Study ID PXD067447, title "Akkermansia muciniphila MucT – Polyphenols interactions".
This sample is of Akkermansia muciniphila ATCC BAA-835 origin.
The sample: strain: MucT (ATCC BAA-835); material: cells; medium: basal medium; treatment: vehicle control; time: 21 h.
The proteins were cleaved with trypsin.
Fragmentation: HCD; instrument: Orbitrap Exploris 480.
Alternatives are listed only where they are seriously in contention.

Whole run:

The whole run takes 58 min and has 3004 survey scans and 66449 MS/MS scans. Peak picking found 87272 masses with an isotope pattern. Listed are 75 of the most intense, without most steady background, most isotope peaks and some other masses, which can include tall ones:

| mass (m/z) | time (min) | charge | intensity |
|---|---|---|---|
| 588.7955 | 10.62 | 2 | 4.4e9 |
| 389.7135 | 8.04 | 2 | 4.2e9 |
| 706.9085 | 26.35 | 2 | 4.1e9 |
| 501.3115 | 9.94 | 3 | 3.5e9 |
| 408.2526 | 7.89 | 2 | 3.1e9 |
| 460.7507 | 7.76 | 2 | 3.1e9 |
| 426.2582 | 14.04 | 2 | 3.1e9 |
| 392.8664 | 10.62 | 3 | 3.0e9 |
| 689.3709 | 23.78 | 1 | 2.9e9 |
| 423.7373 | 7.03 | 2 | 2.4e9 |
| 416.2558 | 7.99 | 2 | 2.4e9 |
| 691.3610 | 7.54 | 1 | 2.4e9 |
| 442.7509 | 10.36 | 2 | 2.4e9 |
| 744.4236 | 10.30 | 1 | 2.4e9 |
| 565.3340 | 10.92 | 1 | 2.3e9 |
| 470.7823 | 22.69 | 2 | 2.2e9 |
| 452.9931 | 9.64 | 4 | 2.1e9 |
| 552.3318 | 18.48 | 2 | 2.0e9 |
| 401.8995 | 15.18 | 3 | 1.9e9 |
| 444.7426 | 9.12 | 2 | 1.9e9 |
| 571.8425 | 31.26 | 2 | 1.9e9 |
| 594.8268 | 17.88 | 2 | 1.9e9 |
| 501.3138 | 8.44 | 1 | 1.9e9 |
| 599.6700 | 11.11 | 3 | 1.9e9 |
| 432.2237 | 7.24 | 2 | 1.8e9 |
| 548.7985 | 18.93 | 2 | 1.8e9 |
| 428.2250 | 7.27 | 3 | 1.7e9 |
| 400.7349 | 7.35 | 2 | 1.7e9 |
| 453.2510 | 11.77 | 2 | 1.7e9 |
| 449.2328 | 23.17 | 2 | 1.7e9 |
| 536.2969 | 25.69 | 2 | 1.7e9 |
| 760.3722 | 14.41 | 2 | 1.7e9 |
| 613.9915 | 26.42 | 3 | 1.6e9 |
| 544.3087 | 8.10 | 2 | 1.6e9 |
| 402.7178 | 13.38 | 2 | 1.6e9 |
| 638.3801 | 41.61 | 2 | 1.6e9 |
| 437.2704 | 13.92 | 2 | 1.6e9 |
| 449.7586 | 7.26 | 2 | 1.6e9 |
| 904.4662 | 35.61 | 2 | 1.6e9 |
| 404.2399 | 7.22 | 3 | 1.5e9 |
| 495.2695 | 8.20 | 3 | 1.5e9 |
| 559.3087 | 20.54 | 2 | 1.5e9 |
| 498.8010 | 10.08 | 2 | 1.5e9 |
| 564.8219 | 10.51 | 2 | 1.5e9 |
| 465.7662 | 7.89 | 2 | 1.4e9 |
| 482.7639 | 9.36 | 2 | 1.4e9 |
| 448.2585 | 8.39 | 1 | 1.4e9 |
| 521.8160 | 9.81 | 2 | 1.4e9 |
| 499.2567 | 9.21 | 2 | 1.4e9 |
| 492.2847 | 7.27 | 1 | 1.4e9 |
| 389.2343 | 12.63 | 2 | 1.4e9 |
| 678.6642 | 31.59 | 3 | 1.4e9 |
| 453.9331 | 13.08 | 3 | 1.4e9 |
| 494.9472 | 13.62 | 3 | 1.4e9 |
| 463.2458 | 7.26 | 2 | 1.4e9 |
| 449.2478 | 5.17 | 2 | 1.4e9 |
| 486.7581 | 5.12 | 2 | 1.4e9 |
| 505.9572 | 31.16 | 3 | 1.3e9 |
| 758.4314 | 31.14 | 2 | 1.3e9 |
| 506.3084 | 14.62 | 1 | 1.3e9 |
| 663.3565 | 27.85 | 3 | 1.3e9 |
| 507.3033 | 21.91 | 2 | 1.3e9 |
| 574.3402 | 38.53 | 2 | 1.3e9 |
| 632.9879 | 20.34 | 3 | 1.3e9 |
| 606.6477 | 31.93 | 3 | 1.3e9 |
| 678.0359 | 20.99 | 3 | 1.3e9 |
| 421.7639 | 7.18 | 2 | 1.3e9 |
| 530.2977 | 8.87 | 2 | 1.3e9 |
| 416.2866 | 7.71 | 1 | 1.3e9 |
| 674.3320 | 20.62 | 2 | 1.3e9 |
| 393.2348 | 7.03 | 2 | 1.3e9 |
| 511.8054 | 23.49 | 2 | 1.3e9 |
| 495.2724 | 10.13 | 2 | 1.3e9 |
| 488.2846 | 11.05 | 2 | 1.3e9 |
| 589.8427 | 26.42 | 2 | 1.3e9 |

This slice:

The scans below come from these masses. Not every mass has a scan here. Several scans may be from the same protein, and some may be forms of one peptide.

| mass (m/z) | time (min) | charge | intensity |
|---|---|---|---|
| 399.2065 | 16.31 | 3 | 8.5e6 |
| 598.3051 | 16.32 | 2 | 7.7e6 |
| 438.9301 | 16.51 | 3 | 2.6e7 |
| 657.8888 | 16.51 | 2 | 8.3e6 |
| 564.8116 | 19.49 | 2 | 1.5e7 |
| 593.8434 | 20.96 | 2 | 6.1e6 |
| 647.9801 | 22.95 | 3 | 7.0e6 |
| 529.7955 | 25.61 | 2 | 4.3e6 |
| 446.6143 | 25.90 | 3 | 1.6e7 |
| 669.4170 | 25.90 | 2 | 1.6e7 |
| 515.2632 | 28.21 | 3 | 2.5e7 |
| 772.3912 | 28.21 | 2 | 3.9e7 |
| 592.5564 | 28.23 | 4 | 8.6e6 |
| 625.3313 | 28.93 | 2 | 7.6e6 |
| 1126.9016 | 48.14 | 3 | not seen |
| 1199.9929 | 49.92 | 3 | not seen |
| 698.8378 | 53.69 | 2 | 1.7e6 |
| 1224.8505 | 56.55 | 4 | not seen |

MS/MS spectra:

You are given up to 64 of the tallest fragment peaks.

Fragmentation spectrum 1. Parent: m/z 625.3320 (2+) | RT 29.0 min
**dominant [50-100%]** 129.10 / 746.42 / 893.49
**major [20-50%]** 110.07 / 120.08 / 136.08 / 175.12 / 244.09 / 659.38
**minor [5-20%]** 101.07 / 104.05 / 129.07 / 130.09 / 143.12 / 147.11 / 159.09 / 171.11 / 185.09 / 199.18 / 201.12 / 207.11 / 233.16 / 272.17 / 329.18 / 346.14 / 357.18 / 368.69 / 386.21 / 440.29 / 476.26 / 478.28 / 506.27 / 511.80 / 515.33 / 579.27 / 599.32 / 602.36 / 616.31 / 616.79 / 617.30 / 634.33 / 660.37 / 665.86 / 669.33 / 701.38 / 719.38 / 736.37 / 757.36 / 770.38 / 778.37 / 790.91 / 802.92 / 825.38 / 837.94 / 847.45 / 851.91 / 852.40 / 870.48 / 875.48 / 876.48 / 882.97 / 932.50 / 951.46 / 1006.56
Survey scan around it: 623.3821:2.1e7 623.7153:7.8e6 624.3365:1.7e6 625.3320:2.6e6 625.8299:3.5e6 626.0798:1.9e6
Proposed sequence: AGDLFSGSGIVAR 99%
Fragment assignments: 101.07 [a2]; 120.08 [immonium F]; 129.07 [b2]; 143.12 [int(GI-CO)]; 171.11 [int(GI)]; 175.12 [y1]; 244.09 [b3]; 329.18 [a4]; 357.18 [b4]; 515.33 [y5]; 602.36 [y6]; 659.38 [y7]; 746.42 [y8]; 875.48 [y9-H2O]; 876.48 [y9-H2O iso1]; 893.49 [y9]; 1006.56 [y10]

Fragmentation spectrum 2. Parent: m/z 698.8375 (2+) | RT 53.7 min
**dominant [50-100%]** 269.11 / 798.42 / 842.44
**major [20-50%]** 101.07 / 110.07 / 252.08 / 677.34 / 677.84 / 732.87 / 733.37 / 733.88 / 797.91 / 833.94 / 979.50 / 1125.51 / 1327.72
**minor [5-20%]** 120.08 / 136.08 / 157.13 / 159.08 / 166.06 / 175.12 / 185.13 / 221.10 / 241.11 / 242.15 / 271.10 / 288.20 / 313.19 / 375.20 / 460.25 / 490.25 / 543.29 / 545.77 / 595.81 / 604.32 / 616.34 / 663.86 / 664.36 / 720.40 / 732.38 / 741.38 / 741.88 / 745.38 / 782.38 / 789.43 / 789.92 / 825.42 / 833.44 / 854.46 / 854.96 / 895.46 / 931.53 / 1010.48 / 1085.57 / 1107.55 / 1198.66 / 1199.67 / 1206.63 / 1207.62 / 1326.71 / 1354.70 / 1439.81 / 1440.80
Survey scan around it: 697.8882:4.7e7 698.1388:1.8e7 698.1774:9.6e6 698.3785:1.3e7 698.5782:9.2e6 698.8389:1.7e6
Proposed sequence: TGIDDLMEDLFK 90%
Fragment assignments: 120.08 [immonium F]; 159.08 [b2]; 782.38 [y6]; 895.46 [y7]; 1010.48 [y8]; 1125.51 [y9]
Probable co-eluting peptide: MHPAVEQIRQYLQLIALQFVQHPEQAELR/5 at m/z 697.98, with 175.12 [y1]; 269.11 [b2]; 288.20 [y2]; 616.34 [y5]; 745.38 [y6]; 842.44 [y7]; 979.50 [y8]; 1107.55 [y9]; 1206.63 [y10]

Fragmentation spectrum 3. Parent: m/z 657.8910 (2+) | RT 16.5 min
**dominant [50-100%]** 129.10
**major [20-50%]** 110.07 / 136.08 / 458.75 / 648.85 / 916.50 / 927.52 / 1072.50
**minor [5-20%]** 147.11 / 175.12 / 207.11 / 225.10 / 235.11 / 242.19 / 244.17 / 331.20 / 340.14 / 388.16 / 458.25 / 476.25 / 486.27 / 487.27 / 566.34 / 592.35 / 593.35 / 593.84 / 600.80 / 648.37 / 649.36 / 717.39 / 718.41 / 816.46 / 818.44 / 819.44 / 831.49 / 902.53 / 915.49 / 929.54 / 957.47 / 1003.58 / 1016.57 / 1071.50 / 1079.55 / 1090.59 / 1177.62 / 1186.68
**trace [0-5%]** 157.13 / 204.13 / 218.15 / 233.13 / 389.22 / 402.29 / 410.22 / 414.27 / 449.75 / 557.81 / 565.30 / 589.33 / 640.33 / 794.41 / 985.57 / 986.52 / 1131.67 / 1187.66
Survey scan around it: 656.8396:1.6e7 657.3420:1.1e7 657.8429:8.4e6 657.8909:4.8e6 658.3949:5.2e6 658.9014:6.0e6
Proposed sequence: KGLSIVADEVRK 90%
Fragment assignments: 129.10 [y1-H2O]; 147.11 [y1]; 593.84 [y11^2]; 717.39 [y6]; 816.46 [y7]; 929.54 [y8]; 1016.57 [y9]; 1186.68 [y11]
Probable co-eluting peptide: ALKTALTNTAIAK/2 at m/z 658.40, with 218.15 [y2]; 414.27 [b4]; 718.41 [y7]; 831.49 [y8]; 902.53 [y9]; 985.57 [b10]; 1003.58 [y10]; 1131.67 [y11]

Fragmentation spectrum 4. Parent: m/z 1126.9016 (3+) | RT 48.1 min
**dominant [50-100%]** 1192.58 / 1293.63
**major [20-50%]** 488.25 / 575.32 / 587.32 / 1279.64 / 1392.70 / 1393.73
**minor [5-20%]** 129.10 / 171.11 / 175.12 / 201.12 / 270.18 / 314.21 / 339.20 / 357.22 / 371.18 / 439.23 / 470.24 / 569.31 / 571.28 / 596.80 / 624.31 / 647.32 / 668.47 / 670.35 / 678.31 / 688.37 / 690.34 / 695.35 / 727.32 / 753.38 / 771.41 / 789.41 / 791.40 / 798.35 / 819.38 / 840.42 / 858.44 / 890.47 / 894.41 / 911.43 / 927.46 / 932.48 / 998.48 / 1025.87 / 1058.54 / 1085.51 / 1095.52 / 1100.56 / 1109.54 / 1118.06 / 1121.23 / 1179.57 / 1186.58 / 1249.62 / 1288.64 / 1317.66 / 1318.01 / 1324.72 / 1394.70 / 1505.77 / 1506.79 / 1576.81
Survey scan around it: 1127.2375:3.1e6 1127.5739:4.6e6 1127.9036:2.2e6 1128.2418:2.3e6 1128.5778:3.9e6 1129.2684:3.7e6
Proposed sequence: AVVSMVTTSSLCPNNLGQALVTPYLEDGTLER 99%
Fragment assignments: 171.11 [b2]; 175.12 [y1]; 201.12 [int(VT)]; 270.18 [b3]; 314.21 [int(LVT)]; 339.20 [b4-H2O]; 357.22 [b4]; 439.23 [int(PNNL)]; 470.24 [b5-H2O]; 488.25 [b5]; 569.31 [b6-H2O]; 575.32 [y5]; 587.32 [b6]; 596.80 [y10^2]; 624.31 [int(PNNLGQ)]; 647.32 [y11^2]; 670.35 [b7-H2O]; 688.37 [b7]; 690.34 [y6]; 753.38 [y13^2]; 771.41 [b8-H2O]; 789.41 [b8]; 819.38 [y7]; 858.44 [b9-H2O]; 932.48 [y8]; 1058.54 [b11-H2O]; 1095.52 [y9]; 1100.56 [y20^2]; 1121.23 [p-NH3^3]; 1179.57 [b12]; 1192.58 [y10]; 1293.63 [y11]; 1392.70 [y12]; 1505.77 [y13]; 1576.81 [y14]

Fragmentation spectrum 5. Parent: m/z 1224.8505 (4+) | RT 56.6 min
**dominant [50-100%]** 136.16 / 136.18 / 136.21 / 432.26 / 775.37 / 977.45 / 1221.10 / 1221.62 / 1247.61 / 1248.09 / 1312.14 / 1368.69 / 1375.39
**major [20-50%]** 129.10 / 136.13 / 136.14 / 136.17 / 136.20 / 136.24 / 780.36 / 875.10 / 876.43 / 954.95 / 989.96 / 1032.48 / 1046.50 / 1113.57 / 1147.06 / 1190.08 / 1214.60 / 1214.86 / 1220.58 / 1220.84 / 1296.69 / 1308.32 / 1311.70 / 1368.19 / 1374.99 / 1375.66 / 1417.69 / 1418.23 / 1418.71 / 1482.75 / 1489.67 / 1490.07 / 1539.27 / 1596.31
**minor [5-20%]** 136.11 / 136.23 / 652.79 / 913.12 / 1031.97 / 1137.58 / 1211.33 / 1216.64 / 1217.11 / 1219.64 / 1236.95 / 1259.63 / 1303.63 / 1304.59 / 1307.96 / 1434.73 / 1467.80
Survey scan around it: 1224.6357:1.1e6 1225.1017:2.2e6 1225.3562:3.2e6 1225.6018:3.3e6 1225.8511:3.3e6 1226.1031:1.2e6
Proposed sequence: no confident match

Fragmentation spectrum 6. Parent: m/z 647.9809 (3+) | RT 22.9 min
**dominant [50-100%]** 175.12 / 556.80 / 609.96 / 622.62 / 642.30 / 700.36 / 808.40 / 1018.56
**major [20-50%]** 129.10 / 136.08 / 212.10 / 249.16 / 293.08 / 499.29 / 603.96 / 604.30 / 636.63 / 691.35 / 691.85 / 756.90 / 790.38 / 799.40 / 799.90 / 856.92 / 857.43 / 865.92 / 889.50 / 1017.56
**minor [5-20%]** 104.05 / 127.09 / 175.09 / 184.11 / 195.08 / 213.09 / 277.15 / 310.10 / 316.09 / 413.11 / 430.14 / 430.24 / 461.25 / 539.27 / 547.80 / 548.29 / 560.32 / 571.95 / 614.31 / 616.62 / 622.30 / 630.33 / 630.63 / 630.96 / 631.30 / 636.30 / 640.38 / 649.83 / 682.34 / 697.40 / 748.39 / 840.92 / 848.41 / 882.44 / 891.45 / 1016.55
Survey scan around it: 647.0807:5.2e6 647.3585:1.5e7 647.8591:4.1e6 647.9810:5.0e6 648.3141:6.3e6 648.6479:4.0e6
Proposed sequence: NPDCITADDRVFYTRR 99%
Fragment assignments: 136.08 [immonium Y]; 175.12 [y1]; 184.11 [a2]; 195.08 [b2-NH3]; 212.10 [b2]; 213.09 [int(PD)]; 310.10 [b3-NH3]; 316.09 [int(PDC)]; 413.11 [b4-NH3]; 430.14 [b4]; 499.29 [y7^2]; 539.27 [y13^3]; 547.80 [y8-H2O^2]; 548.29 [y8-NH3^2]; 556.80 [y8^2]; 609.96 [y15^3]; 614.31 [y9^2]; 642.30 [p-NH3^3]; 649.83 [y10^2]; 691.35 [y11-H2O^2]; 691.85 [y11-NH3^2]; 700.36 [y11^2]; 748.39 [y12-NH3^2]; 756.90 [y12^2]; 799.40 [y13-H2O^2]; 799.90 [y13-NH3^2]; 808.40 [y13^2]; 865.92 [y14^2]

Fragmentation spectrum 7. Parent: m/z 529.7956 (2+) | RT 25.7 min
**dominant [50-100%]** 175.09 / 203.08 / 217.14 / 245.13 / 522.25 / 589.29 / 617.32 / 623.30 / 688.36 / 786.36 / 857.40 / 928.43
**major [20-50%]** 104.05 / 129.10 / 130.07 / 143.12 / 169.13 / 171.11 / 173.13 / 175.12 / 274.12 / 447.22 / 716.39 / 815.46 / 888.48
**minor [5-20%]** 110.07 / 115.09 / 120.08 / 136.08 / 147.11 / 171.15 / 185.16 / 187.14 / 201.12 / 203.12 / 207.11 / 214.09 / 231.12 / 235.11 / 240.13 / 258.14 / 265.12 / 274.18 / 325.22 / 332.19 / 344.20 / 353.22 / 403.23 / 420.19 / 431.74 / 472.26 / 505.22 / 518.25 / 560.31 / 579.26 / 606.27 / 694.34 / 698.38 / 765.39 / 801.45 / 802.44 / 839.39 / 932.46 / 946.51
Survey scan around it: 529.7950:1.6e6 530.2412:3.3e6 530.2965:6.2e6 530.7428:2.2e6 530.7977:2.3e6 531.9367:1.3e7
Proposed sequence: GLSIVADEVR 99%
Fragment assignments: 143.12 [a2]; 171.11 [b2]; 175.12 [y1]; 240.13 [b3-H2O]; 258.14 [b3]; 274.18 [y2]; 353.22 [b4-H2O]; 403.23 [y3]; 518.25 [y4]; 589.29 [y5]; 688.36 [y6]; 801.45 [y7]; 888.48 [y8]
Probable co-eluting peptide: MAAYTPCFR/2 at m/z 530.24, with 203.08 [b2]; 274.12 [b3]; 522.25 [y4]; 623.30 [y5]; 786.36 [y6]; 857.40 [y7]; 928.43 [y8]

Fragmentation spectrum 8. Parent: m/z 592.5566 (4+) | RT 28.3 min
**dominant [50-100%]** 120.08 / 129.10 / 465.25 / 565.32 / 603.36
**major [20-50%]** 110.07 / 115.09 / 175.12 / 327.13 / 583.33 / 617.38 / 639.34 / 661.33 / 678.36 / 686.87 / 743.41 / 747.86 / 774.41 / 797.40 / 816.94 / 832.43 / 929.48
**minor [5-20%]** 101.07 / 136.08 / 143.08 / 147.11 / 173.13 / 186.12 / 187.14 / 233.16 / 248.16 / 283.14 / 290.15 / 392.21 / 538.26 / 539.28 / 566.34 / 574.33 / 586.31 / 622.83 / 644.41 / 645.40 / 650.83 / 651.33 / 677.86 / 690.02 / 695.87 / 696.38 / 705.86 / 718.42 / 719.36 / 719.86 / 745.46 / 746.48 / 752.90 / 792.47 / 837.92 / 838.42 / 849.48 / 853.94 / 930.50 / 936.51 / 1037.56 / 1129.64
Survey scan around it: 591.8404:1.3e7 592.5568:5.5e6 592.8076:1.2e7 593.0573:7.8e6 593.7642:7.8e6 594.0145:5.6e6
Proposed sequence: NGKFDVLVGHYAHPGGDPAFIR 99%
Fragment assignments: 110.07 [immonium H]; 120.08 [immonium F]; 136.08 [immonium Y]; 175.12 [y1]; 186.12 [int(GK)]; 283.14 [b3-NH3]; 327.13 [int(PGGD)]; 465.25 [y9^2]; 603.36 [y5]; 650.83 [y12^2]; 651.33 [b12^2]; 661.33 [b6]; 690.02 [y19^3]; 719.36 [y13^2]; 719.86 [b13^2]; 747.86 [y14^2]; 774.41 [b7]; 797.40 [y15^2]; 832.43 [y8]; 853.94 [y16^2]; 929.48 [y9]; 930.50 [b9]
Probable co-eluting peptide: AAFLQDPGEKTPVFVR/3 at m/z 592.32, with 143.08 [b2]; 290.15 [b3]; 617.38 [y5]; 718.42 [y6]; 1129.64 [y10]

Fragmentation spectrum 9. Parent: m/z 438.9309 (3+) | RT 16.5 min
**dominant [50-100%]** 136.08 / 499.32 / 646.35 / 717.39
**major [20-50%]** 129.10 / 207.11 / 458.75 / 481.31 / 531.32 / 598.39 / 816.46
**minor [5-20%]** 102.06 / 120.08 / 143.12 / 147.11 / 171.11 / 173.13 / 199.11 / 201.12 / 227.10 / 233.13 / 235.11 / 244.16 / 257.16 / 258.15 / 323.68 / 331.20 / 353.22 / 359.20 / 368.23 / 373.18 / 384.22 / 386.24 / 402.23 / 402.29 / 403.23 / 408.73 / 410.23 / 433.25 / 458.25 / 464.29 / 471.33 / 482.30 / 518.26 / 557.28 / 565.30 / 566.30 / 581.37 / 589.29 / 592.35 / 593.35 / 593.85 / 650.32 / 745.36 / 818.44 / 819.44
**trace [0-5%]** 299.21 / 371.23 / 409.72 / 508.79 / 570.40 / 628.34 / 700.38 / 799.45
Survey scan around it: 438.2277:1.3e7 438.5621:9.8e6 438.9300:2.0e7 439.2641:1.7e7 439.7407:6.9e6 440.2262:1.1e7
Same neutral mass as scan 3, at another charge and at about the same time. The peaks in common include that scan's y1, y6, y7 and y11^2.
Proposed sequence: KGLSIVADEVRK 99%
Fragment assignments: 102.06 [immonium E]; 129.10 [y1-H2O]; 143.12 [int(GL-CO)]; 147.11 [y1]; 171.11 [int(GL)]; 173.13 [int(LS-CO)]; 201.12 [int(LS)]; 257.16 [y4-H2O^2]; 258.15 [int(GLS)]; 299.21 [b3]; 323.68 [y5^2]; 359.20 [y6^2]; 368.23 [b4-H2O]; 371.23 [int(GLSI)]; 384.22 [b8-NH3^2]; 386.24 [b4]; 408.73 [y7^2]; 433.25 [p-NH3^3]; 471.33 [a5]; 481.31 [b5-H2O]; 482.30 [b5-NH3]; 499.32 [b5]; 508.79 [y9^2]; 531.32 [y4]; 570.40 [a6]; 581.37 [b6-NH3]; 593.85 [y11^2]; 598.39 [b6]; 628.34 [y5-H2O]; 646.35 [y5]; 717.39 [y6]; 816.46 [y7]

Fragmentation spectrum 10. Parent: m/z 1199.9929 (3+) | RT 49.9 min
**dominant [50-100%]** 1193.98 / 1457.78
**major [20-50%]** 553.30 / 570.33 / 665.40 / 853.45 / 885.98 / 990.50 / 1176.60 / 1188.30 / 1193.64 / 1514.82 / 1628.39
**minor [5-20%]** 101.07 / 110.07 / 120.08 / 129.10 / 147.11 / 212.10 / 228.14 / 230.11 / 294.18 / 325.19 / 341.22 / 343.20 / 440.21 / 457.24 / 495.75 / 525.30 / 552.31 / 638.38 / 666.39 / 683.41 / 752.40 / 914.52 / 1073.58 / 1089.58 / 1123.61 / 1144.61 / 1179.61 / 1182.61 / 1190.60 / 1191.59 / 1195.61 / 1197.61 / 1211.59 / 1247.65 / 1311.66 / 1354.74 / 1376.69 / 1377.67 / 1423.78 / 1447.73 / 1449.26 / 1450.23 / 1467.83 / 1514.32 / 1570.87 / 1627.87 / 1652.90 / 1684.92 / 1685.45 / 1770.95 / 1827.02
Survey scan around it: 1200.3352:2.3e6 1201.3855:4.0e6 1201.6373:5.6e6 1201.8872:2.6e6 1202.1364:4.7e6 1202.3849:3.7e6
Proposed sequence: QTINLLPAEVRPYFIAPLLAEASVHTNTSGVFK at M+1 99%
Fragment assignments: 101.07 [a1]; 110.07 [immonium H]; 120.08 [immonium F]; 129.10 [y1-H2O]; 147.11 [y1]; 212.10 [b2-H2O]; 228.14 [int(IN)]; 230.11 [b2]; 294.18 [y2]; 325.19 [b3-H2O]; 341.22 [int(INL)]; 343.20 [b3]; 440.21 [b4-NH3]; 457.24 [b4]; 495.75 [y9^2]; 552.31 [b5-H2O]; 553.30 [b5-NH3]; 570.33 [b5]; 665.40 [b6-H2O]; 666.39 [b6-NH3]; 683.41 [b6]; 752.40 [y7]; 853.45 [y8]; 885.98 [y17^2]; 990.50 [y9]; 1089.58 [y10]; 1176.60 [y11]; 1193.64 [p-H2O^3]; 1193.98 [p-NH3^3]; 1247.65 [y12]; 1376.69 [y13]; 1447.73 [y14]; 1449.26 [y27-NH3^2]; 1457.78 [y27^2]; 1514.32 [y28^2]; 1514.82 [y28^2 iso1]; 1570.87 [y29^2]; 1627.87 [y30^2]; 1770.95 [y17]; 1827.02 [b16]

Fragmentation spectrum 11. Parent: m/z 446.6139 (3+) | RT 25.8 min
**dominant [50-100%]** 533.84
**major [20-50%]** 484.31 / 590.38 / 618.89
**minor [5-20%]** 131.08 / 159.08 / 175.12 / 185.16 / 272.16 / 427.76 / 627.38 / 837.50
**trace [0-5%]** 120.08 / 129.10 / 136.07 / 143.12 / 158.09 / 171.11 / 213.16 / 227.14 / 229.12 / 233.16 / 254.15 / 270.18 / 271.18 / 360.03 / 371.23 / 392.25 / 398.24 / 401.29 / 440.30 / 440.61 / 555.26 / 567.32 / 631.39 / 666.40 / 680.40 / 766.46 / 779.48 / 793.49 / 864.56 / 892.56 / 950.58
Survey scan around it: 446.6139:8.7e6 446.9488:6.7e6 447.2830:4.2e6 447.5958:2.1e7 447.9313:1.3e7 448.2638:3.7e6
Proposed sequence: TGIVIARPEIIR 99%
Fragment assignments: 131.08 [a2]; 143.12 [int(GI-CO)]; 158.09 [y1-NH3]; 159.08 [b2]; 171.11 [int(GI)]; 175.12 [y1]; 185.16 [int(IV-CO)]; 213.16 [int(IV)]; 254.15 [b3-H2O]; 270.18 [int(GIV)]; 271.18 [y2-NH3]; 272.16 [b3]; 371.23 [b4]; 392.25 [y6^2]; 401.29 [y3]; 427.76 [y7^2]; 440.30 [int(VIAR)]; 440.61 [p-H2O^3]; 533.84 [y9^2]; 590.38 [y10^2]; 618.89 [y11^2]; 627.38 [y5]; 766.46 [y6-NH3]; 837.50 [y7-NH3]; 950.58 [y8-NH3]

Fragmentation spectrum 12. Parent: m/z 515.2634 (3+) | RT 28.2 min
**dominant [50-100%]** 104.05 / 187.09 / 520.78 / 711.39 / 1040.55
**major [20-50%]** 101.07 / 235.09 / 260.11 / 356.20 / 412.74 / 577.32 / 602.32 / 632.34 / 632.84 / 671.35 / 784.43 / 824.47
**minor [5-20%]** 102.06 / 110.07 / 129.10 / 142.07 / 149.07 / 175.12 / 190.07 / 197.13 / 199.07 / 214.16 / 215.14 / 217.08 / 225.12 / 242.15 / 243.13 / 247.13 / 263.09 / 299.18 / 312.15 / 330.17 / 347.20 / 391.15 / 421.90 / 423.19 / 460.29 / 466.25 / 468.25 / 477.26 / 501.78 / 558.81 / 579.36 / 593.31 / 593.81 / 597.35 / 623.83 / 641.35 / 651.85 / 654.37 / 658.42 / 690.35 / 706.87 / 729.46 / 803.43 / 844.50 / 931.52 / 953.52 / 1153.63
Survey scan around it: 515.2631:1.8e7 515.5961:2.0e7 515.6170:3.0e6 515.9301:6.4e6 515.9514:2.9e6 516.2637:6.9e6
Proposed sequence: MMQLSEIGGHLTAR 99%
Fragment assignments: 101.07 [immonium Q]; 102.06 [immonium E]; 104.05 [immonium M]; 110.07 [immonium H]; 175.12 [y1]; 197.13 [int(LT-H2O)]; 199.07 [int(SE-H2O)]; 214.16 [int(QL-CO)]; 215.14 [int(LT)]; 217.08 [int(SE)]; 225.12 [int(EI-H2O)]; 235.09 [a2]; 242.15 [int(QL)]; 243.13 [int(EI)]; 260.11 [int(MQ)]; 263.09 [b2]; 299.18 [y5^2]; 312.15 [int(LSE-H2O)]; 330.17 [int(LSE)]; 347.20 [y3]; 356.20 [y7^2]; 391.15 [b3]; 412.74 [y8^2]; 460.29 [y4]; 468.25 [y9-H2O^2]; 477.26 [y9^2]; 520.78 [y10^2]; 577.32 [y11^2]; 597.35 [y5]; 632.34 [y12-H2O^2]; 632.84 [y12-NH3^2]; 641.35 [y12^2]; 654.37 [y6]; 706.87 [y13^2]; 711.39 [y7]; 824.47 [y8]; 953.52 [y9]; 1040.55 [y10]; 1153.63 [y11]

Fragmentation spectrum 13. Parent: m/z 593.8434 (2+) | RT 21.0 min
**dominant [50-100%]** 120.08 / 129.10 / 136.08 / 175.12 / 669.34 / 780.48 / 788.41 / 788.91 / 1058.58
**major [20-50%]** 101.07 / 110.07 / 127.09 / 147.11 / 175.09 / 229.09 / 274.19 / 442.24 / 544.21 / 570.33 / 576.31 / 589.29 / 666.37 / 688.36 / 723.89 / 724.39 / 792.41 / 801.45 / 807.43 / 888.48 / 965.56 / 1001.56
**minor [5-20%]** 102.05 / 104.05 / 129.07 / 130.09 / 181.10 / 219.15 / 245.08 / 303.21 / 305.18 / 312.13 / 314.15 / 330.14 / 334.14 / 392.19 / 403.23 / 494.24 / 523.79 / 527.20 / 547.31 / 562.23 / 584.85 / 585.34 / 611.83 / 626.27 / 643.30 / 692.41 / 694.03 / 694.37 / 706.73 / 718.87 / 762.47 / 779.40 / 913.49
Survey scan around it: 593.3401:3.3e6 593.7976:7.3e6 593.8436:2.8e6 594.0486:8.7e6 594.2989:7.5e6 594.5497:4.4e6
Relative to scan 3, the neutral mass is about 128.10 Da lighter. Shifted by that mass: scan 3's y6 to 589.29 (y5 here), y7 to 688.36 (y6 here), y8 to 801.45 (y7 here), y9 to 888.48 (y8 here), y11 to 1058.58 (y10 here).
Proposed sequence: KGLSIVADEVR 99%
Fragment assignments: 102.05 [immonium E]; 175.12 [y1]; 274.19 [y2]; 403.23 [y3]; 589.29 [y5]; 688.36 [y6]; 801.45 [y7]; 888.48 [y8]; 913.49 [b9]; 1001.56 [y9]; 1058.58 [y10]
Probable co-eluting peptide: NNTMTVQFVDEQGQPIKHSAK/4 at m/z 593.80, with 147.11 [y1]; 229.09 [b2]; 305.18 [y3]; 330.14 [b3]; 442.24 [y4]; 562.23 [b5]; 570.33 [y5]; 780.48 [y7]; 965.56 [y9]

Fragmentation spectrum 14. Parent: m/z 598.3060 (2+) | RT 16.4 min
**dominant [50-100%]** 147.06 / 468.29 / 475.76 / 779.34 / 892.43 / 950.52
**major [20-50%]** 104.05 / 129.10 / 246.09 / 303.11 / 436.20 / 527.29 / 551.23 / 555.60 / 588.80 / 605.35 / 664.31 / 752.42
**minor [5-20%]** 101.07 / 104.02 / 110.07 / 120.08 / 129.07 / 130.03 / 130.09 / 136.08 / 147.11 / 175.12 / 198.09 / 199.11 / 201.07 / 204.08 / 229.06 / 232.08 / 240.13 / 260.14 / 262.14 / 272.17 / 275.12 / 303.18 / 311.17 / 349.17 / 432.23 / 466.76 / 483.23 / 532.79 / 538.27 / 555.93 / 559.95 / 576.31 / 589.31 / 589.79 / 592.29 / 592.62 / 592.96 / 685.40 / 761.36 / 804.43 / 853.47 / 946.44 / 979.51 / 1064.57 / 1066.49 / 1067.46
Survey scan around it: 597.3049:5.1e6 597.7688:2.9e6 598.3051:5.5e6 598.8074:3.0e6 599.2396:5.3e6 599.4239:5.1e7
Proposed sequence: MNPTFHPVPR 99%
Fragment assignments: 104.05 [immonium M]; 110.07 [immonium H]; 120.08 [immonium F]; 175.12 [y1]; 199.11 [int(PT)]; 229.06 [b2-NH3]; 246.09 [b2]; 272.17 [y2]; 303.18 [y5^2]; 466.76 [y8-H2O^2]; 468.29 [y4]; 475.76 [y8^2]; 532.79 [y9^2]; 589.79 [p-NH3^2]; 605.35 [y5]; 752.42 [y6]; 853.47 [y7]; 950.52 [y8]; 1064.57 [y9]

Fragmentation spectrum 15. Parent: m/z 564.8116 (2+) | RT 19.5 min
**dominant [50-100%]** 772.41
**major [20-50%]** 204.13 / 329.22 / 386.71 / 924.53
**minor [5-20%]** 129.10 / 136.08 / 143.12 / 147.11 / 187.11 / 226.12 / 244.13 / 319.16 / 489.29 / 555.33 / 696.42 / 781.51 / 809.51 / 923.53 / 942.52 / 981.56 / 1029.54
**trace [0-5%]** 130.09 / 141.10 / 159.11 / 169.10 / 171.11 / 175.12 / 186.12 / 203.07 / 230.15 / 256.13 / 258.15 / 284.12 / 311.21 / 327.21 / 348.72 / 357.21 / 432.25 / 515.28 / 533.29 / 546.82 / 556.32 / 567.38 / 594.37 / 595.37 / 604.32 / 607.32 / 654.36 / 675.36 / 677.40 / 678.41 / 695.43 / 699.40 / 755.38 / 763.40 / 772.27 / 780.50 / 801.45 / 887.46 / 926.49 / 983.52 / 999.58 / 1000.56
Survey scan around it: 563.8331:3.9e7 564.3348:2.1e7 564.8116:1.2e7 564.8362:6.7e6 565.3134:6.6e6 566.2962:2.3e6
Proposed sequence: VSGIPADWKR 99%
Fragment assignments: 159.11 [a2]; 169.10 [b2-H2O]; 175.12 [y1]; 187.11 [b2]; 226.12 [b3-H2O]; 244.13 [b3]; 258.15 [int(SGI)]; 284.12 [int(PAD)]; 329.22 [a4]; 357.21 [b4]; 386.71 [y6^2]; 489.29 [y3]; 515.28 [y9^2]; 604.32 [y4]; 675.36 [y5]; 755.38 [y6-NH3]; 772.41 [y6]; 942.52 [y8]; 1029.54 [y9]
Probable co-eluting peptide: GIRGPITLDGK/2 at m/z 563.83, with 147.11 [y1]; 171.11 [b2]; 204.13 [y2]; 319.16 [y3]; 327.21 [b3]; 432.25 [y4]; 533.29 [y5]; 594.37 [b6]; 923.53 [b9]

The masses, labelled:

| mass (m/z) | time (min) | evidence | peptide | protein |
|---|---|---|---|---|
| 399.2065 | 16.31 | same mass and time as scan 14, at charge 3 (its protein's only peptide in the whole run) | MNPTFHPVPR | Polymer-forming cytoskeletal protein (B2UL02) (rests on one peptide) |
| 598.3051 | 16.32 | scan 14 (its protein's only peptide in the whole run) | MNPTFHPVPR | Polymer-forming cytoskeletal protein (B2UL02) (rests on one peptide) |
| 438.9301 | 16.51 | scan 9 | KGLSIVADEVRK | Aminotransferase class I and II (B2UL36) |
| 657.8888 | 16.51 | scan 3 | KGLSIVADEVRK | Aminotransferase class I and II (B2UL36) |
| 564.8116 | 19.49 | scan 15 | VSGIPADWKR | site-specific DNA-methyltransferase (adenine-specific) (B2UNK3) |
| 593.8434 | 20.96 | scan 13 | KGLSIVADEVR | Aminotransferase class I and II (B2UL36) |
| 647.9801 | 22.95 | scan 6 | NPDCITADDRVFYTRR | site-specific DNA-methyltransferase (adenine-specific) (B2UNK3) |
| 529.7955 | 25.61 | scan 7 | GLSIVADEVR | Aminotransferase class I and II (B2UL36) |
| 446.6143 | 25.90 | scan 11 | TGIVIARPEIIR | Aminotransferase class I and II (B2UL36) |
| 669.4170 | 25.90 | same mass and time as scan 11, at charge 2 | TGIVIARPEIIR | Aminotransferase class I and II (B2UL36) |
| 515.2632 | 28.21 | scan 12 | MMQLSEIGGHLTAR | Aminotransferase class I and II (B2UL36) |
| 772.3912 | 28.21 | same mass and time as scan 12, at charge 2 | MMQLSEIGGHLTAR | Aminotransferase class I and II (B2UL36) |
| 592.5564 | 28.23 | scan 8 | NGKFDVLVGHYAHPGGDPAFIR | Aminotransferase class I and II (B2UL36) |
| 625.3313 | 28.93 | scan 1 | AGDLFSGSGIVAR | site-specific DNA-methyltransferase (adenine-specific) (B2UNK3) |
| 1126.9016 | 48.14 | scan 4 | AVVSMVTTSSLCPNNLGQALVTPYLEDGTLER | Aminotransferase class I and II (B2UL36) |
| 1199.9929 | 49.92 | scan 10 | QTINLLPAEVRPYFIAPLLAEASVHTNTSGVFK at M+1 | site-specific DNA-methyltransferase (adenine-specific) (B2UNK3) |
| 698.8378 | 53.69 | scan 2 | TGIDDLMEDLFK | Aminotransferase class I and II (B2UL36) |
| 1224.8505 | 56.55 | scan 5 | no label | - |

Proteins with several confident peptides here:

- Scans 1, 6, 10 and 15: 4 peptides of site-specific DNA-methyltransferase (adenine-specific) (Amuc_1905, B2UNK3). These scans cover residues 44-56, 121-136, 146-178 and 272-281 of its 364 residues.
- Scans 2, 3, 4, 7, 8, 9, 11, 12 and 13: 8 peptides of Aminotransferase class I and II (Amuc_1487, B2UL36). These scans cover residues 1-26, 63-84, 261-304 and 408-419 of its 424 residues.